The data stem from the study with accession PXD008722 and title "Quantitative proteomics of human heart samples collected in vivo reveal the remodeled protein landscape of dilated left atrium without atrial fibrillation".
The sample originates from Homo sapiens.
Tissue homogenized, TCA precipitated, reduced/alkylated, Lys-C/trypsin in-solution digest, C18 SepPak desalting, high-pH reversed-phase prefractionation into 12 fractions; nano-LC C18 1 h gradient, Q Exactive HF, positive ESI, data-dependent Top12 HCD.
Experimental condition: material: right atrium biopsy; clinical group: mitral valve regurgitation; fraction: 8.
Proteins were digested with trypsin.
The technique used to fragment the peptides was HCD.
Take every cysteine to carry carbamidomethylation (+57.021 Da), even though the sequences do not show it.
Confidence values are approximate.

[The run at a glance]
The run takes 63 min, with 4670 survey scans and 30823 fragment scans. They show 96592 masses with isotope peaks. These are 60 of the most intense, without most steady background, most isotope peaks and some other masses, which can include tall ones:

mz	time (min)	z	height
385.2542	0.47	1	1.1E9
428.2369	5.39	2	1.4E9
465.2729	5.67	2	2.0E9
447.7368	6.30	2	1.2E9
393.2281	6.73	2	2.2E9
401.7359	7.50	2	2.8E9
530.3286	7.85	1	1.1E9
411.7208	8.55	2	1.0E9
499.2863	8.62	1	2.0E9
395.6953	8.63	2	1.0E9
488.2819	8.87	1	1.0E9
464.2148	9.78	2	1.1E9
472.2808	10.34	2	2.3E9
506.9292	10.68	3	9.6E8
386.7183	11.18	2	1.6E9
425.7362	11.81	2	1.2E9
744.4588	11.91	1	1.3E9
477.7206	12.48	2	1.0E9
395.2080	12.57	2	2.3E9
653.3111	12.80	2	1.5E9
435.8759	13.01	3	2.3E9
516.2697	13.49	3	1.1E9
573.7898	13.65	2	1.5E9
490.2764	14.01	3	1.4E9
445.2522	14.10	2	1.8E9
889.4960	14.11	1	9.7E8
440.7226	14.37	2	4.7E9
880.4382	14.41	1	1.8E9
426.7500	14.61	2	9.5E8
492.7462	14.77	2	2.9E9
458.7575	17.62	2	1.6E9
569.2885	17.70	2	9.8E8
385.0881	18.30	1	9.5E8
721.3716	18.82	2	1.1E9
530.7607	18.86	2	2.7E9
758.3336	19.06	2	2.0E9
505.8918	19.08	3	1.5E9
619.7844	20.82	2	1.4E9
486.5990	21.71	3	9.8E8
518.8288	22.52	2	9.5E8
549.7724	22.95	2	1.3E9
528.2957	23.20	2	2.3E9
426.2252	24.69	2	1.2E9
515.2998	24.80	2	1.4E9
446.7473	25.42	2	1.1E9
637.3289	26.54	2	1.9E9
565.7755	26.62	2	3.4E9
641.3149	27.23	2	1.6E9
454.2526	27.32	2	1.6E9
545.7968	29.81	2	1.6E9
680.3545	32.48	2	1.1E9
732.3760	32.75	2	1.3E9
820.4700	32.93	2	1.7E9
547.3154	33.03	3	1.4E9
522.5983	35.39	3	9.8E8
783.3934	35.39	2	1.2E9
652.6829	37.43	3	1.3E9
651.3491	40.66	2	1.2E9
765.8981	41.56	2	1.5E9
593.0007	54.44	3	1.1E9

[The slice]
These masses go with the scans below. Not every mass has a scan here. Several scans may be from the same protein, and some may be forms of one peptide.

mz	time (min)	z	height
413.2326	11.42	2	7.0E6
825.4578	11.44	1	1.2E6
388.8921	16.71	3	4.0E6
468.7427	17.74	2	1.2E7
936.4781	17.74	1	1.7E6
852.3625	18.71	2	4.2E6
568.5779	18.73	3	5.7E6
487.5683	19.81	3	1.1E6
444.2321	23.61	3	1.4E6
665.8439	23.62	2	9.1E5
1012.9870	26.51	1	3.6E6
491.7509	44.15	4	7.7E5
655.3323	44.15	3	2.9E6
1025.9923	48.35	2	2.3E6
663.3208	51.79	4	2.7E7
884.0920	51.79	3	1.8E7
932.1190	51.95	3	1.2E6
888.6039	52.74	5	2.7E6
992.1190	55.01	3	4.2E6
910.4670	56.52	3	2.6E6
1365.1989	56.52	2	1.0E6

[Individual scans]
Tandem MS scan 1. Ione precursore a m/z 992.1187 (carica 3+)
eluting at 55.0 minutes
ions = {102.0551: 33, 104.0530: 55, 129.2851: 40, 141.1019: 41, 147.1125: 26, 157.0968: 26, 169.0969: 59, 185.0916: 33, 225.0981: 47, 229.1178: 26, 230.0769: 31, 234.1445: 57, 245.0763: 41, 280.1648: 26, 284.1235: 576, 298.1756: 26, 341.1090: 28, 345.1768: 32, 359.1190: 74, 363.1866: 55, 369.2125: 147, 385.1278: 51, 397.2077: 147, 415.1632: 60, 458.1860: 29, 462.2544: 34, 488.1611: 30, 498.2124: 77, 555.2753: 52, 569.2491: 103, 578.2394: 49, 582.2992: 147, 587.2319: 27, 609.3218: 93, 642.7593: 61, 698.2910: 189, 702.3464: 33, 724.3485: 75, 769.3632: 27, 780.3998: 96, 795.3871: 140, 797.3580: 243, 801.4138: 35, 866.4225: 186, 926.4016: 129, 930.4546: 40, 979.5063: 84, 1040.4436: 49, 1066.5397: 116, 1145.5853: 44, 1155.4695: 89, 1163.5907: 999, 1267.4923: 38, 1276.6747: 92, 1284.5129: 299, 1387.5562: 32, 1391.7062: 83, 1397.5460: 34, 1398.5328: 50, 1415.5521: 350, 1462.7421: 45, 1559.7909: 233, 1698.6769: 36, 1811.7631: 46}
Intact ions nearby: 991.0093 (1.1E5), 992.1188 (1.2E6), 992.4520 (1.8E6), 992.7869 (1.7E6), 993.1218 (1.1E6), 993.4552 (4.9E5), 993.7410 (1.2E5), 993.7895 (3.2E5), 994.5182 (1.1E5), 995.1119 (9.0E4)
Leading candidate: SHCIAEVENDEMPADLPSLAADFVESK
Probability: 99%
Marked peaks: [(1163.5907, "y11"), (284.1235, "int PAD"), (1415.5521, "b12"), (1284.5129, "b11"), (797.3580, "b7"), (1559.7909, "y15"), (698.2910, "b6"), (866.4225, "y8"), (369.2125, "int PSLA"), (397.2077, "int PADL"), (582.2992, "y11^2"), (795.3871, "y7"), (926.4016, "b8"), (1066.5397, "y10"), (569.2491, "b5"), (780.3998, "y15^2"), (609.3218, "y5"), (1276.6747, "y12"), (1155.4695, "b10"), (979.5063, "y9"), (1391.7062, "y13"), (498.2124, "b4"), (724.3485, "y6"), (359.1190, "int END"), (642.7593, "b11^2"), (415.1632, "int MPAD"), (169.0969, "int PA"), (234.1445, "y2"), (104.0530, "imm(M)"), (363.1866, "y3"), (555.2753, "int PSLAAD"), (385.1278, "b3"), (1398.5328, "b12-17"), (1040.4436, "b9"), (578.2394, "b10^2"), (225.0981, "b2"), (1811.7631, "b16"), (1462.7421, "y14"), (1145.5853, "y11-18"), (141.1019, "int PA-28"), (245.0763, "int DE"), (1267.4923, "b11-17"), (1698.6769, "b15"), (1397.5460, "b12-18"), (462.2544, "y4"), (185.0916, "int PS"), (102.0551, "imm(E)"), (345.1768, "y3-18"), (1387.5562, "a12"), (230.0769, "int ND"), (488.1611, "int ENDE"), (458.1860, "int VEND"), (341.1090, "int END-18"), (769.3632, "a7"), (298.1756, "int LPS"), (280.1648, "int LPS-18"), (157.0968, "int PS-28"), (147.1125, "y1"), (229.1178, "int EV")]

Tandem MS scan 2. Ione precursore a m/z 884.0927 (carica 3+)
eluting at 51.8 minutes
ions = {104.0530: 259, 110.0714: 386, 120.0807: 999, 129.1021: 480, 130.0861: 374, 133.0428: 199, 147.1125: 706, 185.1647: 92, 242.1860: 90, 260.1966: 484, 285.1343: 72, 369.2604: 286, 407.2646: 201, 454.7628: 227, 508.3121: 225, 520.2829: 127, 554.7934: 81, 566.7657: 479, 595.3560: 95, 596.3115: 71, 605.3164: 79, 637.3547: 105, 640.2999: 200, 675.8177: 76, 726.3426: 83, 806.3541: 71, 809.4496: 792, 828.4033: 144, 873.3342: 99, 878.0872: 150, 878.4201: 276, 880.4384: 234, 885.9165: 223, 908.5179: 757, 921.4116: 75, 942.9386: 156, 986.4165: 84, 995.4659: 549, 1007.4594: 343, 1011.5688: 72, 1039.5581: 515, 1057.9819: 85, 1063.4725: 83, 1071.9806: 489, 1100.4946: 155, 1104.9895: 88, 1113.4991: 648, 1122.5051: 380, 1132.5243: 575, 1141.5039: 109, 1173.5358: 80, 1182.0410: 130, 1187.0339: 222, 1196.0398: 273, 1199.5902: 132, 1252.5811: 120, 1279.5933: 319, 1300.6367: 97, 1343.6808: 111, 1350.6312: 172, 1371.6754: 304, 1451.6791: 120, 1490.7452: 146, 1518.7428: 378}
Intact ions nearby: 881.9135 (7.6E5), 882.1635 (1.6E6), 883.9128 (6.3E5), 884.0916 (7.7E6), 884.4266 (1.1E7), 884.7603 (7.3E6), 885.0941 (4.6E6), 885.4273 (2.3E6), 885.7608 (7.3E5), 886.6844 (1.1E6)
Leading candidate: LVRPEVDVMCTAFHDNEETFLK
Probability: 99%
Marked peaks: [(120.0807, "imm(F)"), (809.4496, "b7"), (908.5179, "b8"), (147.1125, "y1"), (1113.4991, "b19-18^2"), (1132.5243, "y9"), (995.4659, "y8"), (1039.5581, "b9"), (1071.9806, "b18^2"), (260.1966, "y2"), (129.1021, "y1-18"), (566.7657, "y9^2"), (110.0714, "imm(H)"), (1122.5051, "b19^2"), (1518.7428, "b13"), (130.0861, "y1-17"), (1007.4594, "b17^2"), (1279.5933, "y10"), (1371.6754, "b12"), (369.2604, "b3"), (878.4201, "parent-17^3"), (1196.0398, "b20^2"), (104.0530, "imm(M)"), (880.4384, "y7"), (454.7628, "b8^2"), (508.3121, "y4"), (885.9165, "b15^2"), (1187.0339, "b20-18^2"), (407.2646, "y3"), (640.2999, "y10^2"), (133.0428, "imm(C(cam))"), (1350.6312, "y11"), (942.9386, "b16^2"), (878.0872, "parent-18^3"), (1490.7452, "a13"), (828.4033, "b14^2"), (1199.5902, "b10"), (520.2829, "b9^2"), (1252.5811, "b21^2"), (1451.6791, "y12"), (1343.6808, "a12"), (1141.5039, "y19^2"), (637.3547, "y5"), (1300.6367, "b11"), (595.3560, "b5"), (185.1647, "a2"), (242.1860, "y2-18"), (726.3426, "y12^2"), (1063.4725, "b18-17^2"), (675.8177, "y11^2"), (921.4116, "y15^2"), (285.1343, "int FH"), (1011.5688, "a9"), (806.3541, "y13^2")]

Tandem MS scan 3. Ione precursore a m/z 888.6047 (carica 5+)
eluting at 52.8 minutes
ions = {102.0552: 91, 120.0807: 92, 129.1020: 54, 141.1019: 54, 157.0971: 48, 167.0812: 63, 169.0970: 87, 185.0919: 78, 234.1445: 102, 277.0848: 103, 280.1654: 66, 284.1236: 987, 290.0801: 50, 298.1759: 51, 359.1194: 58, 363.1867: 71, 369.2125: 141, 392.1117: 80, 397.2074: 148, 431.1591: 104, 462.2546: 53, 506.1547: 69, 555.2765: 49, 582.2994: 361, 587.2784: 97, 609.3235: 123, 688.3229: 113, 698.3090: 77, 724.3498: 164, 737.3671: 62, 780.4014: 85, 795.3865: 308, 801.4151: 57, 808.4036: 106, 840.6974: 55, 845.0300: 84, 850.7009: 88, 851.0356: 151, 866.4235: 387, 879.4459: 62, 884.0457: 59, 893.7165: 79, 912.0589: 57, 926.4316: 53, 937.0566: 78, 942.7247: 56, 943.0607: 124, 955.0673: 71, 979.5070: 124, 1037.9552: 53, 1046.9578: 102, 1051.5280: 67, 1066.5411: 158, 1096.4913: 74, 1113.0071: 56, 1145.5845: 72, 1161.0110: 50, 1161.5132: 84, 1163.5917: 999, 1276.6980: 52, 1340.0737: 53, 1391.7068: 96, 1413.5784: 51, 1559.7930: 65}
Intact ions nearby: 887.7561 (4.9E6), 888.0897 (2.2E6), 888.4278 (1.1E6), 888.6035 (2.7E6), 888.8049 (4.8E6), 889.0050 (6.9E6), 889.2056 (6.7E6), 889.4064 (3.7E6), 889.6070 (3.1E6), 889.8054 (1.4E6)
Leading candidate: ECCEK[+162.0528]PLLEKSHCIAEVENDEM[+15.9949]PADLPSLAADFVESK
Probability: 25%
Other possibilities: ECCEKPLLEK[+162.0528]SHCIAEVENDEM[+15.9949]PADLPSLAADFVESK, 10%
The peaks do not settle the modification site.
Marked peaks, taking the likeliest candidate: [(1163.5917, "y11"), (284.1236, "int PAD"), (866.4235, "y8"), (582.2994, "y11^2"), (795.3865, "y7"), (724.3498, "y6"), (1066.5411, "y10"), (397.2074, "int PADL"), (369.2125, "int PSLA"), (979.5070, "y9"), (609.3235, "y5"), (431.1591, "int M[+15.9949]PAD"), (277.0848, "int EM[+15.9949]"), (234.1445, "y2"), (1391.7068, "y13"), (120.0807, "imm(F)"), (102.0552, "a1"), (169.0970, "int PA"), (780.4014, "y15^2"), (392.1117, "int DEM[+15.9949]"), (185.0919, "int PS"), (1145.5845, "y11-18"), (363.1867, "y3"), (506.1547, "int NDEM[+15.9949]"), (280.1654, "int LPS-18"), (1559.7930, "y15"), (167.0812, "int PS-18"), (359.1194, "int END"), (129.1020, "y1-18"), (141.1019, "int PA-28"), (462.2546, "y4"), (298.1759, "int LPS"), (290.0801, "b2"), (555.2765, "int PSLAAD"), (157.0971, "int PS-28")]

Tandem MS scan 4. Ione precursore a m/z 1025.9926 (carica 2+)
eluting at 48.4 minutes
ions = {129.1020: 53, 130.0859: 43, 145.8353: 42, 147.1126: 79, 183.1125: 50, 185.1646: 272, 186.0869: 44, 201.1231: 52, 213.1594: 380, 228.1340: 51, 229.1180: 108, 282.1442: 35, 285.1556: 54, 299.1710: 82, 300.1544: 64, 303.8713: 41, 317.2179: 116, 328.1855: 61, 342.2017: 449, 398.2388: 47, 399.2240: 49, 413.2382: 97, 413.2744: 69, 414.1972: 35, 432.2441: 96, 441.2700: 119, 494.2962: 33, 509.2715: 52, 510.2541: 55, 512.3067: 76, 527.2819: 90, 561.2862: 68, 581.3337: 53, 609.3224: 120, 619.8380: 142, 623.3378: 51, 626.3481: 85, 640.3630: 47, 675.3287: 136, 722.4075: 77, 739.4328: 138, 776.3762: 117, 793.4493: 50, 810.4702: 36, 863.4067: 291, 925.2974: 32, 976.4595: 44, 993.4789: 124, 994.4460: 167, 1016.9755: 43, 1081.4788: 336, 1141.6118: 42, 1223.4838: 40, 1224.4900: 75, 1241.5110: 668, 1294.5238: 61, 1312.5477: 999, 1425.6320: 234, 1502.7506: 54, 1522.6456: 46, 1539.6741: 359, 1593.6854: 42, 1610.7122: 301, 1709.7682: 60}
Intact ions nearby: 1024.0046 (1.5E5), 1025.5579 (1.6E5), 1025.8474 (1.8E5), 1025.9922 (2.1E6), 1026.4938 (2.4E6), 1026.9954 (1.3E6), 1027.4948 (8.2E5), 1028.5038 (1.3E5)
Leading candidate: LVEVANLACSMSTNEDGIK
Probability: 99%
Marked peaks: [(1312.5477, "y12"), (1241.5110, "y11"), (342.2017, "b3"), (213.1594, "b2"), (1539.6741, "y14"), (1081.4788, "y10"), (1610.7122, "y15"), (863.4067, "y8"), (185.1646, "a2"), (1425.6320, "y13"), (994.4460, "y9"), (739.4328, "b7"), (675.3287, "y6"), (609.3224, "b6-17"), (441.2700, "b4"), (776.3762, "y7"), (317.2179, "y3"), (229.1180, "int VE"), (432.2441, "y4"), (626.3481, "b6"), (299.1710, "int ANL"), (147.1126, "y1"), (722.4075, "b7-17"), (512.3067, "b5"), (1224.4900, "y11-17"), (413.2744, "a4"), (561.2862, "y5"), (300.1544, "int EVA"), (328.1855, "int VEV"), (1709.7682, "y16"), (285.1556, "int VAN"), (129.1020, "y1-18"), (201.1231, "int VE-28"), (228.1340, "int NL"), (793.4493, "b8-17"), (399.2240, "int VEVA"), (398.2388, "int VANL"), (1522.6456, "y14-17"), (186.0869, "int AN"), (130.0859, "y1-17"), (1593.6854, "y15-17"), (810.4702, "b8"), (282.1442, "int EVA-18"), (414.1972, "int EVAN"), (494.2962, "b5-18")]

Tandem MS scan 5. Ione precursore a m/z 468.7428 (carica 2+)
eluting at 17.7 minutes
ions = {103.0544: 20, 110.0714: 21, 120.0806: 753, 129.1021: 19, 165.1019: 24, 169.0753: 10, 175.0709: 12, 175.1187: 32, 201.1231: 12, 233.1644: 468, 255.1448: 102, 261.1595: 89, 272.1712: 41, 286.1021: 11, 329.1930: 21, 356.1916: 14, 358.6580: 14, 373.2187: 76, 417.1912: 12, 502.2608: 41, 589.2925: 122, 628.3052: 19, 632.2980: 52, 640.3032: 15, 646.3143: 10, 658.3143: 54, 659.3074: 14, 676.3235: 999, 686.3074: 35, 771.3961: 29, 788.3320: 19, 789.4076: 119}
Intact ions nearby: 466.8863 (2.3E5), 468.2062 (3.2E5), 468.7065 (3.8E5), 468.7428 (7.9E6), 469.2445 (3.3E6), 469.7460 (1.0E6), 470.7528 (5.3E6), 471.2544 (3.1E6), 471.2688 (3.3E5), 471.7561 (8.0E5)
Leading candidate: FLSSETPR
Probability: 99%
Marked peaks: [(676.3235, "y6"), (120.0806, "imm(F)"), (233.1644, "a2"), (589.2925, "y5"), (789.4076, "y7"), (255.1448, "y2-17"), (261.1595, "b2"), (373.2187, "y3"), (658.3143, "y6-18"), (502.2608, "y4"), (272.1712, "y2"), (175.1187, "y1"), (771.3961, "y7-18"), (356.1916, "y3-17"), (201.1231, "int LS"), (175.0709, "int SS")]

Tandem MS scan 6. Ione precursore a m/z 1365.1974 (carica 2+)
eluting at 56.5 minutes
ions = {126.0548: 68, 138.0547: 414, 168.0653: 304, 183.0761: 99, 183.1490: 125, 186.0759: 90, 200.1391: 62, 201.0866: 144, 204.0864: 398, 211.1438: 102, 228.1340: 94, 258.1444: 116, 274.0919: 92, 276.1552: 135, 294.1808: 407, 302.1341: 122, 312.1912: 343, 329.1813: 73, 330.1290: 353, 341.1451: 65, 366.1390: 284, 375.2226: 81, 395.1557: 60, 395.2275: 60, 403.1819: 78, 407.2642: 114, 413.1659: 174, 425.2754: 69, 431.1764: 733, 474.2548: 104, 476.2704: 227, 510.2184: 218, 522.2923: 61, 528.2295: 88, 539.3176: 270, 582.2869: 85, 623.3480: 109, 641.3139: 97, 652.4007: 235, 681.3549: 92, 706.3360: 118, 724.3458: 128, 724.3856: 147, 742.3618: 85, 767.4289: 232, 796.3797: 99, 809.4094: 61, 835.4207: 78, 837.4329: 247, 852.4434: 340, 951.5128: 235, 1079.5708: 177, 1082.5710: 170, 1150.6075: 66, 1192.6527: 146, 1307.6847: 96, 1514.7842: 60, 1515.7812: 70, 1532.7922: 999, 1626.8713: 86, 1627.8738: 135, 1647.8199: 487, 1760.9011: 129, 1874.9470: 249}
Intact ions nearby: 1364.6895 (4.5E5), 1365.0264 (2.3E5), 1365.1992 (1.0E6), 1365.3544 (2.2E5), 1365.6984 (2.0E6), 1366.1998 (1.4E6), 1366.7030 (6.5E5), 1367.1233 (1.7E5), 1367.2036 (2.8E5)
Leading candidate: [+42.0106]-SAETPITLNIDPQDLQVQTFTVEK
Probability: 99%
Marked peaks: [(1532.7922, "y13"), (431.1764, "b4"), (1647.8199, "y14"), (294.1808, "int TPI-18"), (330.1290, "b3"), (312.1912, "int TPI"), (852.4434, "y7"), (539.3176, "int PITLN"), (1874.9470, "y16"), (837.4329, "b8-18"), (652.4007, "int PITLNI"), (951.5128, "y8"), (476.2704, "y4"), (510.2184, "b5-18"), (1079.5708, "y9"), (413.1659, "b4-18"), (1082.5710, "b10"), (724.3856, "y6"), (1192.6527, "y10"), (201.0866, "b2"), (276.1552, "y2"), (1760.9011, "y15"), (724.3458, "b7-18"), (183.1490, "int PI-28"), (302.1341, "a3"), (258.1444, "y2-18"), (211.1438, "int PI"), (183.0761, "b2-18"), (641.3139, "b6"), (1307.6847, "y11"), (228.1340, "int LN"), (681.3549, "int PQDLQV"), (528.2295, "b5"), (742.3618, "b7"), (582.2869, "int PQDLQ"), (375.2226, "y3"), (403.1819, "a4"), (835.4207, "y7-17"), (329.1813, "int TLN"), (1515.7812, "y13-18 iso1"), (425.2754, "int PITL"), (341.1451, "int DPQ"), (200.1391, "int LN-28"), (1514.7842, "y13-18")]

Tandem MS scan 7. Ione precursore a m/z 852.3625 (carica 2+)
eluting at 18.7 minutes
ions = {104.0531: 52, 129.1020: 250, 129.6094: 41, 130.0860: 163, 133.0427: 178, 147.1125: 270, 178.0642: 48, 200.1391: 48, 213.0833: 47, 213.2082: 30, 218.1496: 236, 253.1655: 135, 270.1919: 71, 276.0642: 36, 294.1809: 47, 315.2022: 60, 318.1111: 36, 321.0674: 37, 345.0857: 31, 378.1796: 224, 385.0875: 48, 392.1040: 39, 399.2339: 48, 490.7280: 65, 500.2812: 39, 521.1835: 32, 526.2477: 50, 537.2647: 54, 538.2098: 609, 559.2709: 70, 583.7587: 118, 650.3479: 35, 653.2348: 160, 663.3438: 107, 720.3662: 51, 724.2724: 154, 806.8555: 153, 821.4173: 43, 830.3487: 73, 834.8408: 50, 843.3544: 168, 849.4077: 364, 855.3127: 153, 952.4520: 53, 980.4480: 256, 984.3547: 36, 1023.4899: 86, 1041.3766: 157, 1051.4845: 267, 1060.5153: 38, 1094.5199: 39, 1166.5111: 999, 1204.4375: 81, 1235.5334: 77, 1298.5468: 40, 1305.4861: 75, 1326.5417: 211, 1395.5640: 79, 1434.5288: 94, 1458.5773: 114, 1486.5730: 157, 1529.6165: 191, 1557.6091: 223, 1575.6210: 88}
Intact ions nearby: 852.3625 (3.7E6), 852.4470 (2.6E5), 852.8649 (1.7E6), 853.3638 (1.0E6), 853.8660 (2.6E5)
Leading candidate: LRETYGEMADCCAK
Probability: 99%
Marked peaks: [(1166.5111, "b10"), (538.2098, "y4"), (849.4077, "b7"), (147.1125, "y1"), (1051.4845, "b9"), (980.4480, "b8"), (129.1020, "y1-18"), (218.1496, "y2"), (378.1796, "y3"), (1557.6091, "b13"), (1326.5417, "b11"), (1529.6165, "a13"), (133.0427, "imm(C(cam))"), (843.3544, "parent-18^2"), (130.0860, "y1-17"), (653.2348, "y5"), (1041.3766, "y9"), (1486.5730, "b12"), (724.2724, "y6"), (855.3127, "y7"), (253.1655, "b2-17"), (583.7587, "b10^2"), (1458.5773, "a12"), (663.3438, "b5"), (1434.5288, "y12"), (1023.4899, "a9"), (1204.4375, "y10"), (1305.4861, "y11"), (270.1919, "b2"), (490.7280, "b8^2"), (952.4520, "a8"), (104.0531, "imm(M)"), (720.3662, "b6"), (526.2477, "b9^2"), (200.1391, "y2-18"), (399.2339, "b3"), (821.4173, "a7"), (1298.5468, "a11"), (392.1040, "int CCA"), (500.2812, "b4"), (321.0674, "int CC"), (276.0642, "int DC"), (318.1111, "int GEM"), (984.3547, "y8")]

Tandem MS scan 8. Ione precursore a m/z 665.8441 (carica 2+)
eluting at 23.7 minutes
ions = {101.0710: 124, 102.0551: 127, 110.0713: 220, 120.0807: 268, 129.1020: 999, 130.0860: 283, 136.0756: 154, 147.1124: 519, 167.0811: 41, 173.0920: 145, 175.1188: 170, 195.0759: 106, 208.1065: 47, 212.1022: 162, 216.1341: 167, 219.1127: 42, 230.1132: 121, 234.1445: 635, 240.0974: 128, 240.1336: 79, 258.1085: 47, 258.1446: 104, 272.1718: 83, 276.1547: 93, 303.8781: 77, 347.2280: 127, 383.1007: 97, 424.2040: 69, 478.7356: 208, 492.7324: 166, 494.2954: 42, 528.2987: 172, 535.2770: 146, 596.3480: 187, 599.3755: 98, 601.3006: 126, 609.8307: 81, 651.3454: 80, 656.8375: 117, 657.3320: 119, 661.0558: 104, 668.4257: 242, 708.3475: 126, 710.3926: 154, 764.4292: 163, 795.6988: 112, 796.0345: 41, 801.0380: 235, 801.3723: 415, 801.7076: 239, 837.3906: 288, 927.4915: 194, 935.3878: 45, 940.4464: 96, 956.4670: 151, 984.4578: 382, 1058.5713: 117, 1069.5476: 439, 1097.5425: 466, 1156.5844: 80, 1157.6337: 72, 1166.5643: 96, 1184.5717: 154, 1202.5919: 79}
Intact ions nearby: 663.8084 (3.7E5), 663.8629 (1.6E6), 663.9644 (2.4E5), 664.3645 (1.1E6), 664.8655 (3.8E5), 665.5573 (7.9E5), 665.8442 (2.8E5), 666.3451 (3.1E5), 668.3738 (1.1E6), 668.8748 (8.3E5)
Leading candidate: RKMYEEFLSK
Probability: 99%
Marked peaks: [(129.1020, "y1-18"), (234.1445, "y2"), (147.1124, "y1"), (1097.5425, "b8"), (1069.5476, "a8"), (984.4578, "b7"), (837.3906, "b6"), (130.0860, "y1-17"), (120.0807, "imm(F)"), (216.1341, "y2-18"), (492.7324, "b7^2"), (136.0756, "imm(Y)"), (1184.5717, "b9"), (956.4670, "a7"), (102.0551, "imm(E)"), (347.2280, "y3"), (708.3475, "b5"), (657.3320, "parent-17^2"), (656.8375, "parent-18^2"), (1166.5643, "b9-18"), (1156.5844, "a9"), (494.2954, "y4")]

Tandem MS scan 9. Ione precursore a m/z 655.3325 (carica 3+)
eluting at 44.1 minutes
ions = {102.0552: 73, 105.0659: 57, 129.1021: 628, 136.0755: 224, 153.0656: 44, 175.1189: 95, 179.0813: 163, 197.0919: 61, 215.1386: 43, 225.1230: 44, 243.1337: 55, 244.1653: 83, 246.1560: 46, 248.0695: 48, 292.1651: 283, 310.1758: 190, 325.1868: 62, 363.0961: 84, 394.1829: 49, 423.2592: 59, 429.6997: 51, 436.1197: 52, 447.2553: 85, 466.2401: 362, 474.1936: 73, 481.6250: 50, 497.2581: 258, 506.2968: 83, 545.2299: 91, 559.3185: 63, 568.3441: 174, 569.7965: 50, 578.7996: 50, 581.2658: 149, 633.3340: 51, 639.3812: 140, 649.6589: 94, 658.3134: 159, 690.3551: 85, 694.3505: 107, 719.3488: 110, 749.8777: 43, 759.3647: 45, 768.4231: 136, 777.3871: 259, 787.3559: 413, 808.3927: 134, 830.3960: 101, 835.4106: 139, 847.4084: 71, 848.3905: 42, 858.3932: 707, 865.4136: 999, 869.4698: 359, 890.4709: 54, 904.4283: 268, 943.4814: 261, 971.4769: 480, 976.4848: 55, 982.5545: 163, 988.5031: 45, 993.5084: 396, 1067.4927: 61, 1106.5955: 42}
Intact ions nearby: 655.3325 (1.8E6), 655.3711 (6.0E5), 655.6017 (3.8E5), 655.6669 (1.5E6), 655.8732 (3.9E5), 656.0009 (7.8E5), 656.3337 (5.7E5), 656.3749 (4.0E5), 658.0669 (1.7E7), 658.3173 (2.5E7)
Leading candidate: SRDDALEAIKGNLDGFSR
Probability: 99%
Marked peaks: [(865.4136, "y8"), (858.3932, "b8"), (971.4769, "b9"), (787.3559, "b7"), (993.5084, "y9"), (466.2401, "y4"), (943.4814, "a9"), (497.2581, "y9^2"), (658.3134, "b6"), (581.2658, "y5"), (808.3927, "y7"), (694.3505, "y6"), (830.3960, "a8"), (175.1189, "y1"), (649.6589, "parent-17^3"), (545.2299, "b5"), (474.1936, "b4"), (102.0552, "imm(E)"), (847.4084, "y8-18"), (243.1337, "int LE"), (976.4848, "y9-17"), (429.6997, "b8^2"), (578.7996, "b11^2"), (569.7965, "b11-18^2"), (394.1829, "b7^2"), (759.3647, "a7"), (225.1230, "int LE-18"), (749.8777, "b14^2"), (215.1386, "int LE-28"), (848.3905, "y8-17"), (1106.5955, "y10")]

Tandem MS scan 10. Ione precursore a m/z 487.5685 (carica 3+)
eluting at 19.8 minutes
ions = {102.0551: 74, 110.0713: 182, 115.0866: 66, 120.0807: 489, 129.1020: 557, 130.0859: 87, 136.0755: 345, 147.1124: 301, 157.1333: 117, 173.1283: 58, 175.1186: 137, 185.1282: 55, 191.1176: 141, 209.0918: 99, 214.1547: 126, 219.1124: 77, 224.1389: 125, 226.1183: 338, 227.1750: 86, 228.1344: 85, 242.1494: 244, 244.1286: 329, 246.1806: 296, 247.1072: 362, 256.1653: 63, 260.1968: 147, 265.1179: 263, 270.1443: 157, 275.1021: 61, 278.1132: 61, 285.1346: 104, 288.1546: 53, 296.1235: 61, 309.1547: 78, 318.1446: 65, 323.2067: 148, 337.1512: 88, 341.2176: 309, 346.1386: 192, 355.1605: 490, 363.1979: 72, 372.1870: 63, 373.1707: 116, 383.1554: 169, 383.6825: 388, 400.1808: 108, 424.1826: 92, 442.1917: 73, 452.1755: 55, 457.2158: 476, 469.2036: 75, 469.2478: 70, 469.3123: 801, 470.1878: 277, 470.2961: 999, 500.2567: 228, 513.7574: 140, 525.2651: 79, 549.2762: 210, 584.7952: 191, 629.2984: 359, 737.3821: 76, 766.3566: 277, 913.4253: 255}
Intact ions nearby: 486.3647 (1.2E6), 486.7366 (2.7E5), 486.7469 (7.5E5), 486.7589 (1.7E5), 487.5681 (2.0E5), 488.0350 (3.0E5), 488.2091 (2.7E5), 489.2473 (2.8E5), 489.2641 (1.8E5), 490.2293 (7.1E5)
Leading candidate: EYAAIFHEHTSR
Probability: 99%
Marked peaks: [(120.0807, "imm(F)"), (457.2158, "y7^2"), (383.6825, "y6^2"), (629.2984, "y5"), (136.0755, "imm(Y)"), (766.3566, "y6"), (265.1179, "a2"), (913.4253, "y7"), (500.2567, "y4"), (549.2762, "y9^2"), (346.1386, "b3-18"), (584.7952, "y10^2"), (110.0713, "imm(H)"), (513.7574, "y8^2"), (175.1186, "y1"), (102.0551, "a1"), (363.1979, "y3"), (256.1653, "int AAI"), (275.1021, "b2-18")]

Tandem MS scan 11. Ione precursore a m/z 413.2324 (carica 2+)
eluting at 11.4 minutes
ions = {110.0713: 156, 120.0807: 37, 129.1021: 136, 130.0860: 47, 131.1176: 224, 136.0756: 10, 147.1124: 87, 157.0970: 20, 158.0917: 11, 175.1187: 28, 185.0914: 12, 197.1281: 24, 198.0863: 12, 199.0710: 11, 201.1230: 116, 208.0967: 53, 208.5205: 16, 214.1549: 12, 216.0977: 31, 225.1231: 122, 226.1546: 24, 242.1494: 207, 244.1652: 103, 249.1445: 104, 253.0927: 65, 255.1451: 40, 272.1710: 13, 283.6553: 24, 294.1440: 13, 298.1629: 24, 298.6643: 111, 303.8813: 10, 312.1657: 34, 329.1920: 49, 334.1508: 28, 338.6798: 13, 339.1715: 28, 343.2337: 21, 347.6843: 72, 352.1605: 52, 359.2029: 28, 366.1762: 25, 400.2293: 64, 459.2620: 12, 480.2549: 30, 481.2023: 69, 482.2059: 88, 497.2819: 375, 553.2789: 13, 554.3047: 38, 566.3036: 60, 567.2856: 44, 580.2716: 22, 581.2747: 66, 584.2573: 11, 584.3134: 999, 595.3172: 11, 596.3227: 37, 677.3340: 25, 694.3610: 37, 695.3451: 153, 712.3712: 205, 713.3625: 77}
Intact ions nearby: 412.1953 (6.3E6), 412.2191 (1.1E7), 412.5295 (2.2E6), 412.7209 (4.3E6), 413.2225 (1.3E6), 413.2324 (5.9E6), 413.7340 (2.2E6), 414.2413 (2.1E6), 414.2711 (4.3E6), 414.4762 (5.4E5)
Leading candidate: IQSPAGPR
Probability: 99%
Marked peaks: [(584.3134, "y6"), (497.2819, "y5"), (242.1494, "b2"), (712.3712, "y7"), (695.3451, "y7-17"), (225.1231, "b2-17"), (249.1445, "y5^2"), (347.6843, "y7-18^2"), (400.2293, "y4"), (566.3036, "y6-18"), (329.1920, "y3"), (567.2856, "y6-17"), (255.1451, "y2-17"), (694.3610, "y7-18"), (312.1657, "y3-17"), (216.0977, "int QS"), (480.2549, "y5-17"), (175.1187, "y1"), (283.6553, "y6-18^2"), (157.0970, "int SP-28"), (272.1710, "y2"), (198.0863, "int QS-18"), (214.1549, "a2"), (185.0914, "int SP"), (158.0917, "y1-17")]

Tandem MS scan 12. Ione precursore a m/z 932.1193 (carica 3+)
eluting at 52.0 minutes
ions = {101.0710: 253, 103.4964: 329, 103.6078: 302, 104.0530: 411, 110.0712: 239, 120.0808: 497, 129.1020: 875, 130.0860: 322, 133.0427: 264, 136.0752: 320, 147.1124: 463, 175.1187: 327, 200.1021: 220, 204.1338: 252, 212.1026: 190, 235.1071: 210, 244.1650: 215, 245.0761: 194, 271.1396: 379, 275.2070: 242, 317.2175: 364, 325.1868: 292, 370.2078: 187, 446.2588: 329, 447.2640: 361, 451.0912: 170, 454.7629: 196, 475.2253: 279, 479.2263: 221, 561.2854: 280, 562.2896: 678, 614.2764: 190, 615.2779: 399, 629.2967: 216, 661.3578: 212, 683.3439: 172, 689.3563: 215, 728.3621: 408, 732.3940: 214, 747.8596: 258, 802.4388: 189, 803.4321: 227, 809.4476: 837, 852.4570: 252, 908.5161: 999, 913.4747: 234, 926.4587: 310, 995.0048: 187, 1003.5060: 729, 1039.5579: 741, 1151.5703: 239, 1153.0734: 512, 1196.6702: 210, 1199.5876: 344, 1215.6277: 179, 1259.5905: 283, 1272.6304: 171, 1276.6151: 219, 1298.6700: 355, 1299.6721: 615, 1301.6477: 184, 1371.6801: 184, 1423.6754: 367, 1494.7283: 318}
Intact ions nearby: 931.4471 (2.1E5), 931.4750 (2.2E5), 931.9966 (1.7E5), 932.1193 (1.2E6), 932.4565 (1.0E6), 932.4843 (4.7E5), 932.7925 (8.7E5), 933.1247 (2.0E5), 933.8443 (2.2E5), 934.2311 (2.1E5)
Leading candidate: LVRPEVDVMCTAFH[+15.9949]DNEETFLKK
Probability: 35%
Marked peaks: [(908.5161, "b8"), (129.1020, "y1-18"), (809.4476, "b7"), (1039.5579, "b9"), (562.2896, "y9^2"), (120.0808, "imm(F)"), (147.1124, "y1"), (104.0530, "imm(M)"), (1423.6754, "y11"), (1199.5876, "b10"), (130.0860, "y1-17"), (1494.7283, "y12"), (1259.5905, "y10-17"), (133.0427, "imm(C(cam))"), (747.8596, "y12^2"), (275.2070, "y2"), (110.0712, "imm(H)"), (1276.6151, "y10"), (454.7629, "b8^2"), (1371.6801, "b12")]

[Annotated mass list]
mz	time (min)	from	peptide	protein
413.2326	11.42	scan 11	IQSPAGPR	CTNNA3
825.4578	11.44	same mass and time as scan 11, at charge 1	IQSPAGPR	CTNNA3
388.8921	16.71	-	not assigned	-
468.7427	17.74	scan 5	FLSSETPR	ACSF3
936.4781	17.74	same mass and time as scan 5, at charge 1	FLSSETPR	ACSF3
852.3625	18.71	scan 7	LRETYGEMADCCAK	ALB
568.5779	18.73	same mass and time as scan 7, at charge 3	LRETYGEMADCCAK	ALB
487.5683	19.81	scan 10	EYAAIFHEHTSR	CTNNA3
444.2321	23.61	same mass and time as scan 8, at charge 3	RKMYEEFLSK	PRKAR1A (or a close relative)
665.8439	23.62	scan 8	RKMYEEFLSK	PRKAR1A (or a close relative)
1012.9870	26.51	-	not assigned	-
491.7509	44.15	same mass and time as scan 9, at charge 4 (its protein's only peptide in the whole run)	SRDDALEAIKGNLDGFSR	SYNRG (rests on one peptide)
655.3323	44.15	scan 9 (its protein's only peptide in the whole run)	SRDDALEAIKGNLDGFSR	SYNRG (rests on one peptide)
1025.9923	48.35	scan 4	LVEVANLACSMSTNEDGIK	CTNNA3
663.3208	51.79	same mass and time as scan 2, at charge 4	LVRPEVDVMCTAFHDNEETFLK	ALB
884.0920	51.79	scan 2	LVRPEVDVMCTAFHDNEETFLK	ALB
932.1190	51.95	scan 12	LVRPEVDVMCTAFH[+15.9949]DNEETFLKK (only a guess)	ALB, if the peptide is right
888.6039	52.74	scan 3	ECCEK[+162.0528]PLLEKSHCIAEVENDEM[+15.9949]PADLPSLAADFVESK (only a guess)	ALB, if the peptide is right
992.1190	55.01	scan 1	SHCIAEVENDEMPADLPSLAADFVESK	ALB
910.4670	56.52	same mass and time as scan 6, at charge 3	[+42.0106]-SAETPITLNIDPQDLQVQTFTVEK	CTNNA3
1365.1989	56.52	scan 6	[+42.0106]-SAETPITLNIDPQDLQVQTFTVEK	CTNNA3

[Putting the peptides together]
- Scans 1, 2 and 7: 3 peptides of Albumin (ALB, P02768). These scans cover residues 104-117, 139-160 and 311-337 of its 609 residues. Scans 3 and 12 may belong here too.
- Scans 4, 6, 10 and 11: 4 peptides of Catenin alpha-3 (CTNNA3, Q9UI47). These scans cover residues 2-25, 413-443 and 835-842 of its 895 residues.